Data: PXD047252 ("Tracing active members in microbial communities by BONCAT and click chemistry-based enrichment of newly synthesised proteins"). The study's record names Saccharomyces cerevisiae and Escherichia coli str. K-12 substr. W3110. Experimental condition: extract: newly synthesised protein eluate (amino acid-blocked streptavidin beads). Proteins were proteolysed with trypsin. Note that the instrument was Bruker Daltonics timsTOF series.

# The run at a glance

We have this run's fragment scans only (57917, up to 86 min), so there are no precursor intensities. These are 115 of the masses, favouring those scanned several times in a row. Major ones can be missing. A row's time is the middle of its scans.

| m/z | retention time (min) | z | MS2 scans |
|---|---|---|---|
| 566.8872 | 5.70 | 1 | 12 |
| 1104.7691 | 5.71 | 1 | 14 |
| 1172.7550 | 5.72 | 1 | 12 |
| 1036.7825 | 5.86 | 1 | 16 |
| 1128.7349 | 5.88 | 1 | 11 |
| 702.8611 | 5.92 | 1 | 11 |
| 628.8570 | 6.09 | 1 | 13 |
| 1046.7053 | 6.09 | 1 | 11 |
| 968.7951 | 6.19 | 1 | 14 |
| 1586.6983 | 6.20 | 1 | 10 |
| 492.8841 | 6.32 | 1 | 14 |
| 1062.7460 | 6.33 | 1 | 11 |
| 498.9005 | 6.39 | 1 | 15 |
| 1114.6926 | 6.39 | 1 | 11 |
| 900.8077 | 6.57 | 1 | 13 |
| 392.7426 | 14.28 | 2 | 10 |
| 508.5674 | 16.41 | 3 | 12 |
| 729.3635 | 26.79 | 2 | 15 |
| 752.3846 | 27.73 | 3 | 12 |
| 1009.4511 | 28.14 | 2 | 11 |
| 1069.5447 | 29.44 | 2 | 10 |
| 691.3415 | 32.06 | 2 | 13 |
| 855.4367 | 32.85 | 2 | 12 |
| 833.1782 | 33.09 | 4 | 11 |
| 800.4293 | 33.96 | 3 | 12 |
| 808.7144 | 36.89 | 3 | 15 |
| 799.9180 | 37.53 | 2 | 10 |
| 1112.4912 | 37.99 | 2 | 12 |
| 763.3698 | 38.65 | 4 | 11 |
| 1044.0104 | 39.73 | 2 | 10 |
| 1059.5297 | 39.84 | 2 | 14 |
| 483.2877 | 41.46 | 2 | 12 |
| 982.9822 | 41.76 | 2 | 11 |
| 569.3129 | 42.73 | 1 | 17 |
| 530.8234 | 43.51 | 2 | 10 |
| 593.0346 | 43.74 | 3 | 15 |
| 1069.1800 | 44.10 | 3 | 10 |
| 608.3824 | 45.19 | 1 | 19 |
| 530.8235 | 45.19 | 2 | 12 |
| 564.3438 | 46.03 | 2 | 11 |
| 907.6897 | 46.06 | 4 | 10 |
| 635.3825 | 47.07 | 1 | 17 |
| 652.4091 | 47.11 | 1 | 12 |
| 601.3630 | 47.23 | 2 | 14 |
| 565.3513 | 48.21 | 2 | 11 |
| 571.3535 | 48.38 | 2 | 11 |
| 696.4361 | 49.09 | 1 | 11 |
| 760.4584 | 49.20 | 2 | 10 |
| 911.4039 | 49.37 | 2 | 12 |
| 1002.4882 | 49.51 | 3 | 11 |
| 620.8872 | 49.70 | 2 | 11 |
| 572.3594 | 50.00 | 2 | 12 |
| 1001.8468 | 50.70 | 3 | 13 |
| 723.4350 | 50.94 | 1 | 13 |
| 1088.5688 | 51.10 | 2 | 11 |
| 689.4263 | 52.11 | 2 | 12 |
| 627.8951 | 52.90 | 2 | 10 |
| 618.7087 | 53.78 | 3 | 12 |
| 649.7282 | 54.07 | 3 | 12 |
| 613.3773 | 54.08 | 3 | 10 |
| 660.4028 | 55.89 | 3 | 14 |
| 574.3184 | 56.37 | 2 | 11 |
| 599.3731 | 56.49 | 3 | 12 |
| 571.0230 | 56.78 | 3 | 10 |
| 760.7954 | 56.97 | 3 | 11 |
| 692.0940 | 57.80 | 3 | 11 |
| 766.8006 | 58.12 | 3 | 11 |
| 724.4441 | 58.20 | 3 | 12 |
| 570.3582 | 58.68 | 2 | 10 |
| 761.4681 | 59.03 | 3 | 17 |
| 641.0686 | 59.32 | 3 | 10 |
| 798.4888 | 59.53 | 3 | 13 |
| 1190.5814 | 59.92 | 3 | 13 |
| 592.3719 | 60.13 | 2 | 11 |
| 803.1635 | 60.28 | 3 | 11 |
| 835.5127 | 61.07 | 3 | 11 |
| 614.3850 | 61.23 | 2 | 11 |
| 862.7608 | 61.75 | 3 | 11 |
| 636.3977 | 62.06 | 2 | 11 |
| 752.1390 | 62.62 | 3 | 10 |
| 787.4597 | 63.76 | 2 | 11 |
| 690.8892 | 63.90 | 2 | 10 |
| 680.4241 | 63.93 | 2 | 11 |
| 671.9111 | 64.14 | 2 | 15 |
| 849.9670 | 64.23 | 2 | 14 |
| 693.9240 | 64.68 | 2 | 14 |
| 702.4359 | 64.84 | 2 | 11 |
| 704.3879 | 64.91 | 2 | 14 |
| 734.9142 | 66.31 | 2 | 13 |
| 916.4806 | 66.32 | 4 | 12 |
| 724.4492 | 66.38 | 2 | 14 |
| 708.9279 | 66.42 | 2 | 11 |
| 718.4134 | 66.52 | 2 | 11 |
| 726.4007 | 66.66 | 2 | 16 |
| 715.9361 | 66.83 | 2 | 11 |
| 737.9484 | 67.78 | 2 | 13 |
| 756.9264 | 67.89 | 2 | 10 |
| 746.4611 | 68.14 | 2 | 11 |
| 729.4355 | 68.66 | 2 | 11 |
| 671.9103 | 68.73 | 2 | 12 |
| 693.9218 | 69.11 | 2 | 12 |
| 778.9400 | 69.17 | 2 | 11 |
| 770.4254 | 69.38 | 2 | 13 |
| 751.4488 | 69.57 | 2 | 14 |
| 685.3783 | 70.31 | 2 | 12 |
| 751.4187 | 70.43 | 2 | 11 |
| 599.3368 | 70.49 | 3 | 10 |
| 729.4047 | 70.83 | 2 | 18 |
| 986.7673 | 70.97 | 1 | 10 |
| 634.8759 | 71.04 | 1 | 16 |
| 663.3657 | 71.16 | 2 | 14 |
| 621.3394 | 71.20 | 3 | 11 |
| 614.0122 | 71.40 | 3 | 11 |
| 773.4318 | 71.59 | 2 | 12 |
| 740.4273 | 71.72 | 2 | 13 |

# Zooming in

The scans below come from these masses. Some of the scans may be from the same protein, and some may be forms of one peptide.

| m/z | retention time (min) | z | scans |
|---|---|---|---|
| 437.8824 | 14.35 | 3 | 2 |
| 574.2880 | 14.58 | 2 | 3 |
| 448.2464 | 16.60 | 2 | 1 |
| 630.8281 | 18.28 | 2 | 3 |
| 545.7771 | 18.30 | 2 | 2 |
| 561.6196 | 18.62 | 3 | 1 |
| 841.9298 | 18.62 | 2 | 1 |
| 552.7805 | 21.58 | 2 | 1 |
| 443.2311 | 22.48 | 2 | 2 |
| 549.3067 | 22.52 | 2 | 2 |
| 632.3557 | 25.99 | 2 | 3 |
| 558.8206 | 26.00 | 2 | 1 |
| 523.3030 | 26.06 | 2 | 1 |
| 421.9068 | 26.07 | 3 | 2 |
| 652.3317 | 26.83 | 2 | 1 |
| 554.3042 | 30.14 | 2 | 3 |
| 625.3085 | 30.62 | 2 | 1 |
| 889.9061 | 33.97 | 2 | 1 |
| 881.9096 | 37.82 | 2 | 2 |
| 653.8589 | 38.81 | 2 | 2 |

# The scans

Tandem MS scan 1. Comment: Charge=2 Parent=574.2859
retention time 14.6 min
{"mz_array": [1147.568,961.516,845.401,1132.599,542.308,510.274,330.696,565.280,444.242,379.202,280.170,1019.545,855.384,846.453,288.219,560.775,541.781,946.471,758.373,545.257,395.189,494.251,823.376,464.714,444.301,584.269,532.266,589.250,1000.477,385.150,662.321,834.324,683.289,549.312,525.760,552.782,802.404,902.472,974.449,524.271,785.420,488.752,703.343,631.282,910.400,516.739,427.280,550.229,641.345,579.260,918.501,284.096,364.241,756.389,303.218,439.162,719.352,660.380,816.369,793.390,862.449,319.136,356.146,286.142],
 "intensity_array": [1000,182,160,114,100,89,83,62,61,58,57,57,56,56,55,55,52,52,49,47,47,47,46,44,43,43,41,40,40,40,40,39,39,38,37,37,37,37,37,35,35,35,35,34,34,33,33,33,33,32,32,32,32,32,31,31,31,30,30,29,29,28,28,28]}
Possible sequences: {"GEVSDTDIRR": "98%"}
Protein: Uronate isomerase (uxaC, P0A8G3)
Fragment matches:
b3	286.142
y5^2	330.696
y6-H2O^2	379.202
y3-NH3	427.280
y3	444.301
y4-NH3	542.308
precursor-H2O^2	565.280
b6	589.250
y5	660.380
y6-NH3	758.373
y7-NH3	845.401
y7	862.449
y8	961.516

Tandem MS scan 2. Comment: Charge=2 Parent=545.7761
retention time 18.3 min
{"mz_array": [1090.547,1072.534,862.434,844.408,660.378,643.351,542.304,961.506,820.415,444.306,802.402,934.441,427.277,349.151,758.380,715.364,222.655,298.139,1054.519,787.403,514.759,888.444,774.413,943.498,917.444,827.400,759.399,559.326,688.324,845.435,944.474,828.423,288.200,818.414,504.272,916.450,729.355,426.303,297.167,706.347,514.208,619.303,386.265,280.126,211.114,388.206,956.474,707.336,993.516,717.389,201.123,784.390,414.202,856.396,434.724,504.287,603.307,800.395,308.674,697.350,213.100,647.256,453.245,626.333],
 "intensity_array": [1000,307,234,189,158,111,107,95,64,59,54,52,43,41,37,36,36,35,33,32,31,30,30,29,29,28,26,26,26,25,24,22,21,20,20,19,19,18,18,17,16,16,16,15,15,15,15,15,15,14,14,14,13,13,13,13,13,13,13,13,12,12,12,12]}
Compared with scan 1, this peptide measures about 57.02 Da lighter. The peaks in common include scan 1's y3, y5, y7 and y8.
Possible sequences: {"EVSDTDIRR": "99%"}
Protein: Uronate isomerase (uxaC, P0A8G3)
Fragment matches:
a2	201.123
b3-H2O	298.139
y6^2	388.206
y3-NH3	427.277
y3	444.306
b5-H2O	514.208
y4-NH3	542.304
y4	559.326
y5-NH3	643.351
b6	647.256
y5	660.378
y6-NH3	758.380
y7	862.434
a8	888.444
b8	916.450
y8-H2O	943.498
y8-NH3	944.474
y8	961.506
precursor	1090.547

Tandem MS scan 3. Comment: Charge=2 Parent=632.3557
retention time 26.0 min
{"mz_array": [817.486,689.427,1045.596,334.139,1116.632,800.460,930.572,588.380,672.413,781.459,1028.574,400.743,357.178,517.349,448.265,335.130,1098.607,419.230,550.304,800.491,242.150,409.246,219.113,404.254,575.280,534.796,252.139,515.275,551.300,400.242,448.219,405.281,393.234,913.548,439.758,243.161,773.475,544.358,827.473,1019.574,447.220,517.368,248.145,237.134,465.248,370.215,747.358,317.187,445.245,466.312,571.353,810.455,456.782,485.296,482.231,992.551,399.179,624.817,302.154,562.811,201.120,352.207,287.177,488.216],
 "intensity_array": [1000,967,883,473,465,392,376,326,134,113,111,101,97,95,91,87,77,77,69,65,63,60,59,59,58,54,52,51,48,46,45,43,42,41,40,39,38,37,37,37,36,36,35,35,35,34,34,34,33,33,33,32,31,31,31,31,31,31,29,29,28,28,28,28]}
Possible sequences: {"FADLQTALTKR": "99%"}
Protein: Uronate isomerase (uxaC, P0A8G3)
Fragment matches:
b2	219.113
int LQ	242.150
b3	334.139
int DLQ	357.178
y7-H2O^2	400.242
y3	404.254
y7^2	409.246
a4	419.230
b4	447.220
y8-H2O^2	456.782
y4	517.349
y10-NH3^2	550.304
y5-NH3	571.353
b5	575.280
y5	588.380
y6	689.427
b7	747.358
y7-NH3	800.460
y7	817.486
y8-NH3	913.548
y8	930.572
y9-NH3	1028.574
y9	1045.596
y10-H2O	1098.607
y10	1116.632

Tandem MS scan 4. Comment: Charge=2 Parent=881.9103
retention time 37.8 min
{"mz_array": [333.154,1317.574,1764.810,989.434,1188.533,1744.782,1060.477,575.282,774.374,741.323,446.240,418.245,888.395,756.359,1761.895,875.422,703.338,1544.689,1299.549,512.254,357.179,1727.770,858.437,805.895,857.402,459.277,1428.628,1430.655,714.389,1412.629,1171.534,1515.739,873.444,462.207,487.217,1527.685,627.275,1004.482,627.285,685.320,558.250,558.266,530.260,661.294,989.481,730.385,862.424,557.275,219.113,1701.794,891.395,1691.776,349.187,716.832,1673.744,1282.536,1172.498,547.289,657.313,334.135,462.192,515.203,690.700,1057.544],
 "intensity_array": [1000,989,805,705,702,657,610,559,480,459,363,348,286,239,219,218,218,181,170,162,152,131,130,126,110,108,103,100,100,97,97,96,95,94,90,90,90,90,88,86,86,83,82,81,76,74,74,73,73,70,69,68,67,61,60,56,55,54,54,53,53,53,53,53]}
Possible sequences: {"AFNIEQATFNDYMAK": "99%"}
Protein: Uronate isomerase (uxaC, P0A8G3)
Fragment matches:
b2	219.113
b3	333.154
y3	349.187
int NIE	357.179
a4	418.245
b4	446.240
y4	512.254
a5	547.289
b5-H2O	557.275
b5-NH3	558.250
b5	575.282
y5	627.285
b6-H2O	685.320
b6	703.338
y6	741.323
b7-H2O	756.359
b7	774.374
b8-H2O	857.402
b8	875.422
y7	888.395
y8	989.434
b9-H2O	1004.482
y9	1060.477
y10	1188.533
y11-H2O	1299.549
y11	1317.574
y12-H2O	1412.629
y12	1430.655
y13	1544.689
y14-H2O	1673.744
y14	1691.776

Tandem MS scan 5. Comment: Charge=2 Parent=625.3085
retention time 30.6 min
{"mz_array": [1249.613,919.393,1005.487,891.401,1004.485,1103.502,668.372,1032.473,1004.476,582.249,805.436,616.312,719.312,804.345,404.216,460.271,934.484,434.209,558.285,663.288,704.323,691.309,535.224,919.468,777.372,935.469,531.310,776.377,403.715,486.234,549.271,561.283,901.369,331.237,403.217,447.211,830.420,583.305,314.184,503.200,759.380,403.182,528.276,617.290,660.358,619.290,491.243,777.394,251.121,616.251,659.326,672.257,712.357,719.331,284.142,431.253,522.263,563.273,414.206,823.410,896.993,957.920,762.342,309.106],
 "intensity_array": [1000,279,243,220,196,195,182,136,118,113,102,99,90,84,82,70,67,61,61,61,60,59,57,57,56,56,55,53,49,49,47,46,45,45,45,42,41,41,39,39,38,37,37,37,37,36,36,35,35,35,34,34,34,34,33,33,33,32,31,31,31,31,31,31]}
Possible sequences: {"DSLEHHAEIAK": "99%"}
Protein: Uronate isomerase (uxaC, P0A8G3)
Fragment matches:
y3	331.237
y7^2	403.217
y4	460.271
y5	531.310
b5	582.249
precursor-H2O^2	616.312
y6	668.372
b6	719.312
y7	805.436
a8	891.401
b8-H2O	901.369
b8	919.393
y8	934.484
a9	1004.476
b9	1032.473
b10	1103.502
precursor	1249.613

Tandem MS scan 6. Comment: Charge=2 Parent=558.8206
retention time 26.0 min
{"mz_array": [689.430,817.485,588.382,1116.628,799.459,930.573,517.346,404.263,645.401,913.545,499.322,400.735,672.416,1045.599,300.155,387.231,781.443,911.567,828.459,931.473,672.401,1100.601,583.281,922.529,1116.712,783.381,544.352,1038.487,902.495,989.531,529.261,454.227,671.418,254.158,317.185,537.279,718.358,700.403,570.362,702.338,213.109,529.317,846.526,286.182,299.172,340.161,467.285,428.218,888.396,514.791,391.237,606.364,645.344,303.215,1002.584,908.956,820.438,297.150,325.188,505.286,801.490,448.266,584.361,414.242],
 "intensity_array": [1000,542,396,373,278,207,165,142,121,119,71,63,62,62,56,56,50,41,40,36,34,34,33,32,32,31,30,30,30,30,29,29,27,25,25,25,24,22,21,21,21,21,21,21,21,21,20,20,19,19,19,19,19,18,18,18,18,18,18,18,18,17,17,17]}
Relative to scan 3, this peptide measures about 147.07 Da lighter. The peaks in common include scan 3's y3, y4, y5, y6, y7, y8 and y9. Shifted by that mass: scan 3's b4 to 300.155 (b3 here), b5 to 428.218 (b4 here).
Possible sequences: {"ADLQTALTKR": "99%"}
Protein: Uronate isomerase (uxaC, P0A8G3)
Fragment matches:
b3	300.155
y2	303.215
y3-NH3	387.231
y7-NH3^2	400.735
y3	404.263
b4	428.218
y9-NH3^2	514.791
y4	517.346
b5	529.261
y5	588.382
y6-H2O	671.418
y6-NH3	672.401
y6	689.430
y7	817.485
y8-NH3	913.545
y8	930.573
y9	1045.599

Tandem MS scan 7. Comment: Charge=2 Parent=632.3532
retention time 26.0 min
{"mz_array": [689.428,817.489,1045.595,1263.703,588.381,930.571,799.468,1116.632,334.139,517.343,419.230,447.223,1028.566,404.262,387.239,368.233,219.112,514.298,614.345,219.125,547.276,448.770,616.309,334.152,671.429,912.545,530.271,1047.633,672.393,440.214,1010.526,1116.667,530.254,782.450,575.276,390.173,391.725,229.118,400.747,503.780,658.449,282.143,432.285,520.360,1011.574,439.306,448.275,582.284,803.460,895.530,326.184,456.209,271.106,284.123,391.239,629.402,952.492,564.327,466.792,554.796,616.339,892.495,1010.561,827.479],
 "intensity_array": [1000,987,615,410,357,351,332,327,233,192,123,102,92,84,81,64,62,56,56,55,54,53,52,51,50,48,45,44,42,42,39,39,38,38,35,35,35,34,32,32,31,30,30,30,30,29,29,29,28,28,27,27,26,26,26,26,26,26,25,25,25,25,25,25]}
The same precursor as scan 3 and at about the same time. Shared peaks include scan 3's y3, y4, y5, y6, y7, y8, y9 and y10.
Possible sequences: {"FADLQTALTKR": "99%"}
Protein: Uronate isomerase (uxaC, P0A8G3)
Fragment matches:
b2	219.112
int DL	229.118
b3	334.139
y3	404.262
a4	419.230
b4	447.223
y9-H2O^2	514.298
y4	517.343
b5	575.276
y5	588.381
y6	689.428
y7-H2O	799.468
y7	817.489
y8	930.571
y9-NH3	1028.566
y9	1045.595
y10	1116.632
precursor	1263.703

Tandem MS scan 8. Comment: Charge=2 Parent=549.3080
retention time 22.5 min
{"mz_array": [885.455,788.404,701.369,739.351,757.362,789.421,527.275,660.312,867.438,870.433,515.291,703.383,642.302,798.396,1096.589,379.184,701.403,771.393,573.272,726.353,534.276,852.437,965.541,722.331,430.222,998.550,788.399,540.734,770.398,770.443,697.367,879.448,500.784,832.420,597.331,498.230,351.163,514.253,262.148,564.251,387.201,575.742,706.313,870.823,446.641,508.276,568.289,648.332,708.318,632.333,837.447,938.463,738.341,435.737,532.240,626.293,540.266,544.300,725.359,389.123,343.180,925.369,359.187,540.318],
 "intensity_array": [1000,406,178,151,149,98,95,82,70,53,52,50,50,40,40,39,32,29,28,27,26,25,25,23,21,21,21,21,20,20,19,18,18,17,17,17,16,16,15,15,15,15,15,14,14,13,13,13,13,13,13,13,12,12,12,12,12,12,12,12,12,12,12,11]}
Possible sequences: {"VLPSWRPDK": "99%"}
Protein: Uronate isomerase (uxaC, P0A8G3)
Fragment matches:
y3	359.187
y4	515.291
y5	701.369
int PSWRPD	739.351
y6-H2O	770.398
y6	788.404
y7-H2O	867.438
y7	885.455

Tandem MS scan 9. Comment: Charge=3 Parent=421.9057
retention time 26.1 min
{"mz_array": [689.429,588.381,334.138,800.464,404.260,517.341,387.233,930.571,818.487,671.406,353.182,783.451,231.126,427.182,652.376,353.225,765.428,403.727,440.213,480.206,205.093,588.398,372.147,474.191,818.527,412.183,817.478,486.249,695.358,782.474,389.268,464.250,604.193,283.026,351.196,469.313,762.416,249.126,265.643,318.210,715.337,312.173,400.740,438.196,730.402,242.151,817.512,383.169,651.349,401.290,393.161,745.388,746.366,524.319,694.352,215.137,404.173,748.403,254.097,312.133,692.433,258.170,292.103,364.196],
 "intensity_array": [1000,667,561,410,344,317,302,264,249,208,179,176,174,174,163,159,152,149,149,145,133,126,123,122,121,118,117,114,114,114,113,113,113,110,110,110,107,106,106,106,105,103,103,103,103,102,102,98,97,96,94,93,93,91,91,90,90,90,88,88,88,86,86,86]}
Same neutral mass as scan 3, at another charge and at about the same time. Recurring here: scan 3's b3, y3, y4, y5, y6, y7 and y8.
Possible sequences: {"FADLQTALTKR": "99%"}
Protein: Uronate isomerase (uxaC, P0A8G3)
Fragment matches:
b3	334.138
y3-NH3	387.233
y3	404.260
y4	517.341
y5	588.381
y6	689.429
y7-NH3	800.464
y7	817.478
y8	930.571

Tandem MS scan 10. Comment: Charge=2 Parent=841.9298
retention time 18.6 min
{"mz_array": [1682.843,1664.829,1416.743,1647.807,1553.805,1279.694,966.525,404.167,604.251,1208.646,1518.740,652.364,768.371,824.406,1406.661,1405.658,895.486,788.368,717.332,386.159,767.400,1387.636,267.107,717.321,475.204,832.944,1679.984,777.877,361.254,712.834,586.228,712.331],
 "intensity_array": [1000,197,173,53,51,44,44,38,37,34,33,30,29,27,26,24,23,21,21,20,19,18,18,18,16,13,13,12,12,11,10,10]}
Possible sequences: {"EHHAEIAKDGSFTIK": "99%"}
Protein: Uronate isomerase (uxaC, P0A8G3)
Fragment matches:
b2	267.107
b3-H2O	386.159
b3	404.167
b4	475.204
b5-H2O	586.228
b5	604.251
y6	652.364
b13^2	712.331
b13^2+i	712.834
b6	717.332
y7	767.400
b7	788.368
y8	895.486
y9	966.525
y11	1208.646
y12	1279.694
b13-H2O	1405.658
b13-H2O+i	1406.661
y13	1416.743
b14-H2O	1518.740
y14	1553.805
precursor	1682.843

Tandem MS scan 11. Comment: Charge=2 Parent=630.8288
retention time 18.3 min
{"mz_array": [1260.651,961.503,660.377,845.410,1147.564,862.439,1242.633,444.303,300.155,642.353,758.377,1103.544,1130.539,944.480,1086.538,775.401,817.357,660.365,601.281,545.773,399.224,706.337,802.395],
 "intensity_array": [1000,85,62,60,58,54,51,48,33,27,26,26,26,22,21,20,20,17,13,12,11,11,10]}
Compared with scan 1, the neutral mass is about 113.09 Da heavier. Shared peaks include that scan's y3, y5, y7 and y8. Shifted by that mass: scan 1's b3 to 399.224 (b4 here).
Possible sequences: {"LGEVSDTDIRR": "99%"}
Protein: Uronate isomerase (uxaC, P0A8G3)
Fragment matches:
b3	300.155
b4	399.224
y3	444.303
y9^2	545.773
b6	601.281
y5	660.377
y6-NH3	758.377
y6	775.401
b8	817.357
y7-NH3	845.410
y7	862.439
y8-NH3	944.480
y8	961.503
b10	1086.538
y10-NH3	1130.539
y10	1147.564
precursor	1260.651

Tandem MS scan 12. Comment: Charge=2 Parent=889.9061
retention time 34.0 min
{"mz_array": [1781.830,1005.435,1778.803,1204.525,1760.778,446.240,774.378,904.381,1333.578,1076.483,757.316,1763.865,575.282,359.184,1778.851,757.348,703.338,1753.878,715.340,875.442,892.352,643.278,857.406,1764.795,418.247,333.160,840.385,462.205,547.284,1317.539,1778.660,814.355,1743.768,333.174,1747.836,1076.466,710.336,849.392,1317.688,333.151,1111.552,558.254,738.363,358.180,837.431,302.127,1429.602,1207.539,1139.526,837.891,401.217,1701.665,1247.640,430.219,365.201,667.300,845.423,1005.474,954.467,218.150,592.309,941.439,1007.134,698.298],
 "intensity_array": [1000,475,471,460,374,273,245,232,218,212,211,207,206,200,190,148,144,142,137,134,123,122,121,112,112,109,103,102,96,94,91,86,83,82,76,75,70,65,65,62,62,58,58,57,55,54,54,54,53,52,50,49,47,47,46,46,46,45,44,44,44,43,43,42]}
Against scan 4, this peptide measures about 15.99 Da heavier. Recurring here: scan 4's b3, b4, b5, b6, b7 and b8. Moved by the same mass: that scan's y5 to 643.278, y6 to 757.316, y7 to 904.381, y8 to 1005.435, y9 to 1076.466.
Possible sequences: {"AFNIEQATFNDYM[Oxidation]AK": "99%"}
Protein: Uronate isomerase (uxaC, P0A8G3)
Fragment matches:
y2	218.150
b3	333.160
a4	418.247
b4	446.240
a5	547.284
b5-NH3	558.254
b5	575.282
y5	643.278
y11^2	667.300
b6	703.338
y6	757.316
b7-NH3	757.348
b7	774.378
y7-CH4SO	840.385
b8-H2O	857.406
b8	875.442
y7	904.381
y8-CH4SO	941.439
y8	1005.435
b9-NH3	1005.474
y9	1076.466
y10	1204.525
y11	1333.578
precursor	1778.803

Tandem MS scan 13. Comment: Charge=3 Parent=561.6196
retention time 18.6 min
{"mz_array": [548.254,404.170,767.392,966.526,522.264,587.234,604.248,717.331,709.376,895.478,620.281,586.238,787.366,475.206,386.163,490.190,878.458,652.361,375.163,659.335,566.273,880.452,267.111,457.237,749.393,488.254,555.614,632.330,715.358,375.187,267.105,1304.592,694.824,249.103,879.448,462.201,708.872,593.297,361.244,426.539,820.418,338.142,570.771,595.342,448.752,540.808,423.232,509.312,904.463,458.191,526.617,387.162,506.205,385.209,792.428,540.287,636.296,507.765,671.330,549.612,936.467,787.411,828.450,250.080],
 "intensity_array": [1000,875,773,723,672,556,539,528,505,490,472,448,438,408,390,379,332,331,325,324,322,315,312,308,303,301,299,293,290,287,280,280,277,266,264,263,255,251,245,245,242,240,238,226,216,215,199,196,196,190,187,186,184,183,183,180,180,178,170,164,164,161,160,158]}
The same neutral mass as scan 10, in a different charge state and at about the same time. Shared peaks include that scan's b3, b4, b5, b6, y6, y7, y8 and y9.
Possible sequences: {"EHHAEIAKDGSFTIK": "99%"}
Protein: Uronate isomerase (uxaC, P0A8G3)
Fragment matches:
b2-H2O	249.103
b2	267.111
y3	361.244
int AEIA	385.209
b3-H2O	386.163
b3	404.170
b4	475.206
precursor-H2O^3	555.614
b5-H2O	586.238
y5	595.342
b5	604.248
y6	652.361
y13^2	708.872
b6	717.331
y7-H2O	749.393
y7	767.392
y8-NH3	878.458
y8	895.478
y9	966.526
b12-H2O	1304.592

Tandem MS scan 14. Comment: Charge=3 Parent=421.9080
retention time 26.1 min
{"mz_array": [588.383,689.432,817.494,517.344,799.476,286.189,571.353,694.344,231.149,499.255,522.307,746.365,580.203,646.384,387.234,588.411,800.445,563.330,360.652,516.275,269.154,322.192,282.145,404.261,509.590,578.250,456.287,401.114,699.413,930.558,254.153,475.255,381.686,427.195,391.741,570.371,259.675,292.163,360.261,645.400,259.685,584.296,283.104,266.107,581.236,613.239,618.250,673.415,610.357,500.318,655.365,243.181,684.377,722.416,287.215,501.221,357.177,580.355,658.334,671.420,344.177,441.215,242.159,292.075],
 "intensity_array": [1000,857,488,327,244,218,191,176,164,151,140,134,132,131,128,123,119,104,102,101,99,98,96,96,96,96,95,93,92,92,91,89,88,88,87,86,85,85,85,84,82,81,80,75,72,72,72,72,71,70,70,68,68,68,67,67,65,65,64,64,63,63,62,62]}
The same neutral mass as scan 3, at another charge and at about the same time. Shared peaks include that scan's y3, y4, y5, y6, y7 and y8.
Possible sequences: {"FADLQTALTKR": "99%"}
Protein: Uronate isomerase (uxaC, P0A8G3)
Fragment matches:
y2-NH3	286.189
int DLQ	357.177
y3-NH3	387.234
y3	404.261
y4-NH3	500.318
y4	517.344
y5-H2O	570.371
y5-NH3	571.353
y5	588.383
y6-H2O	671.420
y6	689.432
y7-H2O	799.476
y7	817.494
y8	930.558

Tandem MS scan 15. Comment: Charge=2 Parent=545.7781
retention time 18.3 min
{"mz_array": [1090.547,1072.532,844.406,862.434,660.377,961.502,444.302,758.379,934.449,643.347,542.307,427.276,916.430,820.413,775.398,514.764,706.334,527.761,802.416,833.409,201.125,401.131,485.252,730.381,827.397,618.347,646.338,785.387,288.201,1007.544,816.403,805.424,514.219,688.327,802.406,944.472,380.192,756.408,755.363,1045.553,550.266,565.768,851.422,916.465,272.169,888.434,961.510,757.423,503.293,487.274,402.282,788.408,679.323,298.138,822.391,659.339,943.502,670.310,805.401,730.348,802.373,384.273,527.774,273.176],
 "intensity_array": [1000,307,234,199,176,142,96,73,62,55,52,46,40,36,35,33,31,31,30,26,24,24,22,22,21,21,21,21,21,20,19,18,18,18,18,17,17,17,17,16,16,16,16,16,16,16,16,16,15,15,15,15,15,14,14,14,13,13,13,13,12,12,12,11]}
The same precursor as scan 2 and at about the same time. Shared peaks include scan 2's b8, y3, y5, y7 and y8.
Possible sequences: {"EVSDTDIRR": "99%"}
Protein: Uronate isomerase (uxaC, P0A8G3)
Fragment matches:
a2	201.125
b3-H2O	298.138
y3-NH3	427.276
y3	444.302
b5-H2O	514.219
y4-NH3	542.307
y5-NH3	643.347
y5	660.377
y6-NH3	758.379
y6	775.398
y7	862.434
a8	888.434
b8	916.430
y8-H2O	943.502
y8-NH3	944.472
y8	961.510
precursor	1090.547

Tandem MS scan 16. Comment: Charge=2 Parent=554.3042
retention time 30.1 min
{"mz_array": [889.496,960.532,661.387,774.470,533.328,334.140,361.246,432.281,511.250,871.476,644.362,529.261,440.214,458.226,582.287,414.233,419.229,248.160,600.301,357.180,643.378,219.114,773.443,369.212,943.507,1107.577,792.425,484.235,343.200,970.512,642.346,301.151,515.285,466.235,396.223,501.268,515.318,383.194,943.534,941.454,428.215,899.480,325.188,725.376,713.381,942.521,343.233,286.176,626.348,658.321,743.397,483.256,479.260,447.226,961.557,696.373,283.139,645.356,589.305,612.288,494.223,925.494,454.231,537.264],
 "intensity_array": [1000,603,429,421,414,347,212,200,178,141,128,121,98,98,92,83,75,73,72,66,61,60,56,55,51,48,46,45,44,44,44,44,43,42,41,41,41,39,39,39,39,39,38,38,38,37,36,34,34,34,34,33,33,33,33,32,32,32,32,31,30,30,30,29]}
Relative to scan 7, this peptide measures about 156.10 Da lighter. Shared peaks include scan 7's b2, b3 and b4. Shifted by that mass: scan 7's y3 to 248.160 (y2 here), y4 to 361.246 (y3 here), y5 to 432.281 (y4 here), y6 to 533.328 (y5 here), y7 to 661.387 (y6 here).
Possible sequences: {"FADLQTALTK": "99%"}
Protein: Uronate isomerase (uxaC, P0A8G3)
Fragment matches:
b2	219.114
y2	248.160
int QTA-H2O	283.139
int TAL	286.176
int QTA	301.151
int LQT-H2O	325.188
b3	334.140
int LQT	343.200
y3-H2O	343.233
int DLQ	357.180
y3	361.246
int LQTA	414.233
a4	419.229
int ADLQ	428.215
y4	432.281
b4	447.226
int DLQT	458.226
y5-H2O	515.318
y5	533.328
y6-H2O	643.378
y6-NH3	644.362
b6-H2O	658.321
y6	661.387
y7	774.470
y8-H2O	871.476
y8	889.496
y9-H2O	942.521
y9-NH3	943.507
y9	960.532

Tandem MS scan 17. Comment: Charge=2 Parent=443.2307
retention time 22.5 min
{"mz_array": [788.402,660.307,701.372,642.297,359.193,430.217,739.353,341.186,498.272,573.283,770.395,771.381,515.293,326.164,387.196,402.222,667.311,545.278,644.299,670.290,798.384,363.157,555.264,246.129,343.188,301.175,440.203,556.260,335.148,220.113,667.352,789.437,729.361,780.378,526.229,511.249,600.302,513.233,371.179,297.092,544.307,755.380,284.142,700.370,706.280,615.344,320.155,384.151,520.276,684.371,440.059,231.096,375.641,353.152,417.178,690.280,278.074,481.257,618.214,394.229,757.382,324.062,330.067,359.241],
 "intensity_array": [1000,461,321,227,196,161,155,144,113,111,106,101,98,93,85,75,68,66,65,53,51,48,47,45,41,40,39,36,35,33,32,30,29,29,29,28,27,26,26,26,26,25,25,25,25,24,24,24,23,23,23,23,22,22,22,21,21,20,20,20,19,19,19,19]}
Compared with scan 8, the neutral mass is about 212.15 Da lighter. Recurring here: scan 8's y3, y4, y5 and y6.
Possible sequences: {"PSWRPDK": "99%"}
Protein: Uronate isomerase (uxaC, P0A8G3)
Fragment matches:
y3-H2O	341.186
int WR	343.188
y3	359.193
int SWR	430.217
y4-NH3	498.272
y4	515.293
int WRPD	555.264
y5	701.372
b6	739.353
y6-H2O	770.395
y6-NH3	771.381
y6	788.402

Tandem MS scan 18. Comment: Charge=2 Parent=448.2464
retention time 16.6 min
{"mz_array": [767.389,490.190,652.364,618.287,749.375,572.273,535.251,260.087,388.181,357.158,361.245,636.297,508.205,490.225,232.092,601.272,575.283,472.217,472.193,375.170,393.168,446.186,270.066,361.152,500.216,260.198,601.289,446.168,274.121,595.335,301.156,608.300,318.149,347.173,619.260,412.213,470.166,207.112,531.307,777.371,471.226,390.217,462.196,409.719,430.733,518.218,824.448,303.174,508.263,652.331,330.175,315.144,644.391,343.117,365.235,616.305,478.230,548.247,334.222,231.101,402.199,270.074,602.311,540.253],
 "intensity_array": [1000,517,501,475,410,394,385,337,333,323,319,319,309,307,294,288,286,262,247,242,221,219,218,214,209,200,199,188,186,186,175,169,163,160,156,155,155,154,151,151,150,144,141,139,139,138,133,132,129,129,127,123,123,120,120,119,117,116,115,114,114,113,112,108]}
Compared with scan 13, this peptide measures about 787.36 Da lighter. Recurring here: that scan's y3, y5, y6 and y7.
Possible sequences: {"KDGSFTIK": "99%"}
Protein: Uronate isomerase (uxaC, P0A8G3)
Fragment matches:
int DGS	260.087
y2	260.198
b3	301.156
y3	361.245
b4	388.181
b5-NH3	518.218
b5	535.251
y5	595.335
a6	608.300
b6-H2O	618.287
b6-NH3	619.260
b6	636.297
y6	652.364
b7	749.375
y7	767.389

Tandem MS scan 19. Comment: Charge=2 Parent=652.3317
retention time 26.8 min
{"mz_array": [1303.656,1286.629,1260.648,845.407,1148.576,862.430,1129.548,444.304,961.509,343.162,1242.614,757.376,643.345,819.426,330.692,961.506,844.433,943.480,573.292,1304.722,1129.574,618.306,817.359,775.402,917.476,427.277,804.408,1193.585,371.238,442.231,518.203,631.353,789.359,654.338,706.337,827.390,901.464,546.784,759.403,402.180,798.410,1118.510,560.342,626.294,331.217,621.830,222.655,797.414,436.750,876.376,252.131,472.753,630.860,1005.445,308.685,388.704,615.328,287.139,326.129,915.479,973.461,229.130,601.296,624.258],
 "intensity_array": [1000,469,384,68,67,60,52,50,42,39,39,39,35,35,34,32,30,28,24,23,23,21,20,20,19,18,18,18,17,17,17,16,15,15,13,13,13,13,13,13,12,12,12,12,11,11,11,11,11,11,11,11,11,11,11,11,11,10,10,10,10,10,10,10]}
Relative to scan 11, this peptide measures about 43.01 Da heavier. The peaks in common include that scan's y3, y6, y7 and y8. Moved by the same mass: that scan's b3 to 343.162, b4 to 442.231, b10 to 1129.548.
Possible sequences: {"[Carbamyl]-LGEVSDTDIRR": "85%"}
Protein: Uronate isomerase (uxaC, P0A8G3)
Fragment matches:
y5^2	330.692
y2	331.217
b3	343.162
y3-NH3	427.277
b4	442.231
y3	444.304
y5-NH3	643.345
y6	775.402
y7-H2O	844.433
y7-NH3	845.407
y7	862.430
y8-H2O	943.480
y8	961.506
b9	973.461
b10	1129.548
precursor	1303.656

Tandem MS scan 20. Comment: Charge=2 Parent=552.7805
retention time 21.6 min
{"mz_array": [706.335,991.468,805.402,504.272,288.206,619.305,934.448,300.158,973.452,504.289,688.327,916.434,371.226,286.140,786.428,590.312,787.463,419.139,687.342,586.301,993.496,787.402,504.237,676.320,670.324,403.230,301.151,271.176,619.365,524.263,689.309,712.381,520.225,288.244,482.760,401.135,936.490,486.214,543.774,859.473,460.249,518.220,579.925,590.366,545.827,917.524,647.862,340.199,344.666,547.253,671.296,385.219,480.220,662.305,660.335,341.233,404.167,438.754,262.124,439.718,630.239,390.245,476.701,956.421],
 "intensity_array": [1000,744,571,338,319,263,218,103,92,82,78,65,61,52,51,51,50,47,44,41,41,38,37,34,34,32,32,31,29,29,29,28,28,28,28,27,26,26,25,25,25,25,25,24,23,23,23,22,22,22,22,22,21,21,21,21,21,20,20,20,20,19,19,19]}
Compared with scan 11, the neutral mass is about 156.10 Da lighter. Shared peaks include scan 11's b3. Shifted by that mass: that scan's y3 to 288.206 (y2 here), y5 to 504.272 (y4 here), y6 to 619.305 (y5 here), y7 to 706.335 (y6 here), y8 to 805.402 (y7 here).
Possible sequences: {"LGEVSDTDIR": "99%"}
Protein: Uronate isomerase (uxaC, P0A8G3)
Fragment matches:
y2-NH3	271.176
int GEV	286.140
y2	288.206
b3	300.158
y5-H2O^2	301.151
y6-H2O^2	344.666
y3-H2O	385.219
y3	403.230
int SDTD	419.139
y4	504.272
precursor-H2O^2	543.774
y5	619.305
y6-H2O	688.327
y6-NH3	689.309
y6	706.335
y7-H2O	787.402
y7	805.402
y8-H2O	916.434
y8	934.448
y9-H2O	973.452
y9	991.468

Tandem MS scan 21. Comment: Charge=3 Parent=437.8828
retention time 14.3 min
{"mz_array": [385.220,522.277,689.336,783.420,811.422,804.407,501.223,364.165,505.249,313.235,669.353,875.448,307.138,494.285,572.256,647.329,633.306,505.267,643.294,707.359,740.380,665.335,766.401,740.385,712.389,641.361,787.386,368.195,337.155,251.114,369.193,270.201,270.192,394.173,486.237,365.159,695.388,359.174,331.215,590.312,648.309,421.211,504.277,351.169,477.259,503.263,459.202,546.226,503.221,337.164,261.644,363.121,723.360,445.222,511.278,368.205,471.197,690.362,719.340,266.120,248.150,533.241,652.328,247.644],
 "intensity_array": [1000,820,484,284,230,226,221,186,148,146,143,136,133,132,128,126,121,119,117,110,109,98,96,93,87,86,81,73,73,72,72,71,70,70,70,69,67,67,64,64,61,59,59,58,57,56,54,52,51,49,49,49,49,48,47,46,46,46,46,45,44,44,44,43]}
Possible sequences: {"RLDHFAAHGC[Carbamidomethyl]K": "99%"}
Protein: Uronate isomerase (uxaC, P0A8G3)
Fragment matches:
y4^2	251.114
b4^2	261.644
b2	270.192
y2	307.138
int AAHG	337.164
y3	364.165
b3-NH3	368.195
b3	385.220
int DHFA	471.197
a4	494.285
y4	501.223
b9^2	503.263
b4-H2O	504.277
b4-NH3	505.249
b4	522.277
y5	572.256
y6	643.294
b5-NH3	652.328
b5	669.353
a6	712.389
b6-NH3	723.360
b6	740.385
a7	783.420
b7	811.422

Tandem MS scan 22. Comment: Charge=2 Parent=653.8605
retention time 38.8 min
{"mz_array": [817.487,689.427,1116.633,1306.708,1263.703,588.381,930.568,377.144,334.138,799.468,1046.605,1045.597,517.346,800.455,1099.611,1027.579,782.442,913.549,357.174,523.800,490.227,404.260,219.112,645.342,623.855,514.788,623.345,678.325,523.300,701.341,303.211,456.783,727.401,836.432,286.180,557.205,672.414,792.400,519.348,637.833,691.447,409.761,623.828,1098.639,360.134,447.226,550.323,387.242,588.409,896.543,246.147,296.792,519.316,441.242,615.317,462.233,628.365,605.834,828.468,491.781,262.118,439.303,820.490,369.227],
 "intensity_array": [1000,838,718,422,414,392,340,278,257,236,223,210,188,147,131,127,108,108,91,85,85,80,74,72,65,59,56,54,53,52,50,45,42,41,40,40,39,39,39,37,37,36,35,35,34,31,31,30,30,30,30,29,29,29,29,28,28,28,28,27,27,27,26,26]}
Compared with scan 14, this peptide measures about 43.00 Da heavier. The peaks in common include scan 14's y3, y4, y5, y6, y7 and y8.
Possible sequences: {"[Carbamyl]-FADLQTALTKR": "85%"}
Protein: Uronate isomerase (uxaC, P0A8G3)
Fragment matches:
b2	262.118
y5-NH3^2	286.180
y2	303.211
int DLQ	357.174
b3	377.144
y3	404.260
y8-H2O^2	456.783
a4	462.233
b4	490.227
y9-NH3^2	514.788
y4	517.346
y9^2	523.300
y5	588.381
precursor-NH3^2	645.342
y6	689.427
y7-H2O	799.468
y7-NH3	800.455
y7	817.487
y8-NH3	913.549
y8	930.568
y9-H2O	1027.579
y9	1045.597
y9+i	1046.605
y10-NH3	1099.611
y10	1116.633
precursor	1306.708

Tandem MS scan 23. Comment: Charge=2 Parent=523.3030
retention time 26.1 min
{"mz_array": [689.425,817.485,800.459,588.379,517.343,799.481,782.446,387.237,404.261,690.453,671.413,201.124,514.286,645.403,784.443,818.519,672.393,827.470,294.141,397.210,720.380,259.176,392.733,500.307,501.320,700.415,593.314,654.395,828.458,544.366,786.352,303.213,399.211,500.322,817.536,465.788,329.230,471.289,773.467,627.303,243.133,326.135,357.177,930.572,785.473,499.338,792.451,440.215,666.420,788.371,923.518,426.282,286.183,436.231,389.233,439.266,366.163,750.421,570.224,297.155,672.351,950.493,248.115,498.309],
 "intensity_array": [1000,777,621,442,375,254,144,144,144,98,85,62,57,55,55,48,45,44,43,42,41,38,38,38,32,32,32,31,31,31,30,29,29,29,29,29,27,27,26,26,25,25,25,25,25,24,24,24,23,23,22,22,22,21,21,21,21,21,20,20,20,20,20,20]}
Compared with scan 6, the neutral mass is about 71.04 Da lighter. The peaks in common include scan 6's y2, y3, y4, y5, y6, y7 and y8. Moved by the same mass: that scan's b4 to 357.177 (b3 here).
Possible sequences: {"DLQTALTKR": "99%"}
Protein: Uronate isomerase (uxaC, P0A8G3)
Fragment matches:
a2	201.124
y4^2	259.176
y2-NH3	286.183
y2	303.213
b3	357.177
y3-NH3	387.237
y3	404.261
b4-H2O	440.215
y8^2	465.788
y4-H2O	499.338
y4-NH3	500.322
y4	517.343
y5	588.379
y6-H2O	671.413
y6-NH3	672.393
y6	689.425
y7-H2O	799.481
y7-NH3	800.459
y7	817.485
y8	930.572

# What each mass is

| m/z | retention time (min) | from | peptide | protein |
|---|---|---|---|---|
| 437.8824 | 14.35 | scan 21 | RLDHFAAHGC[Carbamidomethyl]K | uxaC |
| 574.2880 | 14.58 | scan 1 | GEVSDTDIRR | uxaC |
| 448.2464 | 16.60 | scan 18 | KDGSFTIK | uxaC |
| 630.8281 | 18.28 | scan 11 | LGEVSDTDIRR | uxaC |
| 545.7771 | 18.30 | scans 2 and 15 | EVSDTDIRR | uxaC |
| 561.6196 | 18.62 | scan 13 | EHHAEIAKDGSFTIK | uxaC |
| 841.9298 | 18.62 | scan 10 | EHHAEIAKDGSFTIK | uxaC |
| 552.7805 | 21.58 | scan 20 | LGEVSDTDIR | uxaC |
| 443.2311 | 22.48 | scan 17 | PSWRPDK | uxaC |
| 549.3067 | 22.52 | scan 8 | VLPSWRPDK | uxaC |
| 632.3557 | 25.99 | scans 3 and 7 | FADLQTALTKR | uxaC |
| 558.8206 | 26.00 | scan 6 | ADLQTALTKR | uxaC |
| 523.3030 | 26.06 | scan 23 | DLQTALTKR | uxaC |
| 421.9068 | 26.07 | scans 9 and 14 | FADLQTALTKR | uxaC |
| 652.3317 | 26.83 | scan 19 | [Carbamyl]-LGEVSDTDIRR | uxaC |
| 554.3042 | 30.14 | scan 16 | FADLQTALTK | uxaC |
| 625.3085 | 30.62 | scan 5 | DSLEHHAEIAK | uxaC |
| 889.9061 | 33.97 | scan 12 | AFNIEQATFNDYM[Oxidation]AK | uxaC |
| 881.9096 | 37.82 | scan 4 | AFNIEQATFNDYMAK | uxaC |
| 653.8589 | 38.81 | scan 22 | [Carbamyl]-FADLQTALTKR | uxaC |

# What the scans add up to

- Scans 1, 2, 3, 4, 5, 6, 7, 8, 9, 10, 11, 12, 13, 14, 15, 16, 17, 18, 19, 20, 21, 22 and 23: 15 peptides of Uronate isomerase (uxaC, P0A8G3). These scans cover residues 162-235 of its 470 residues.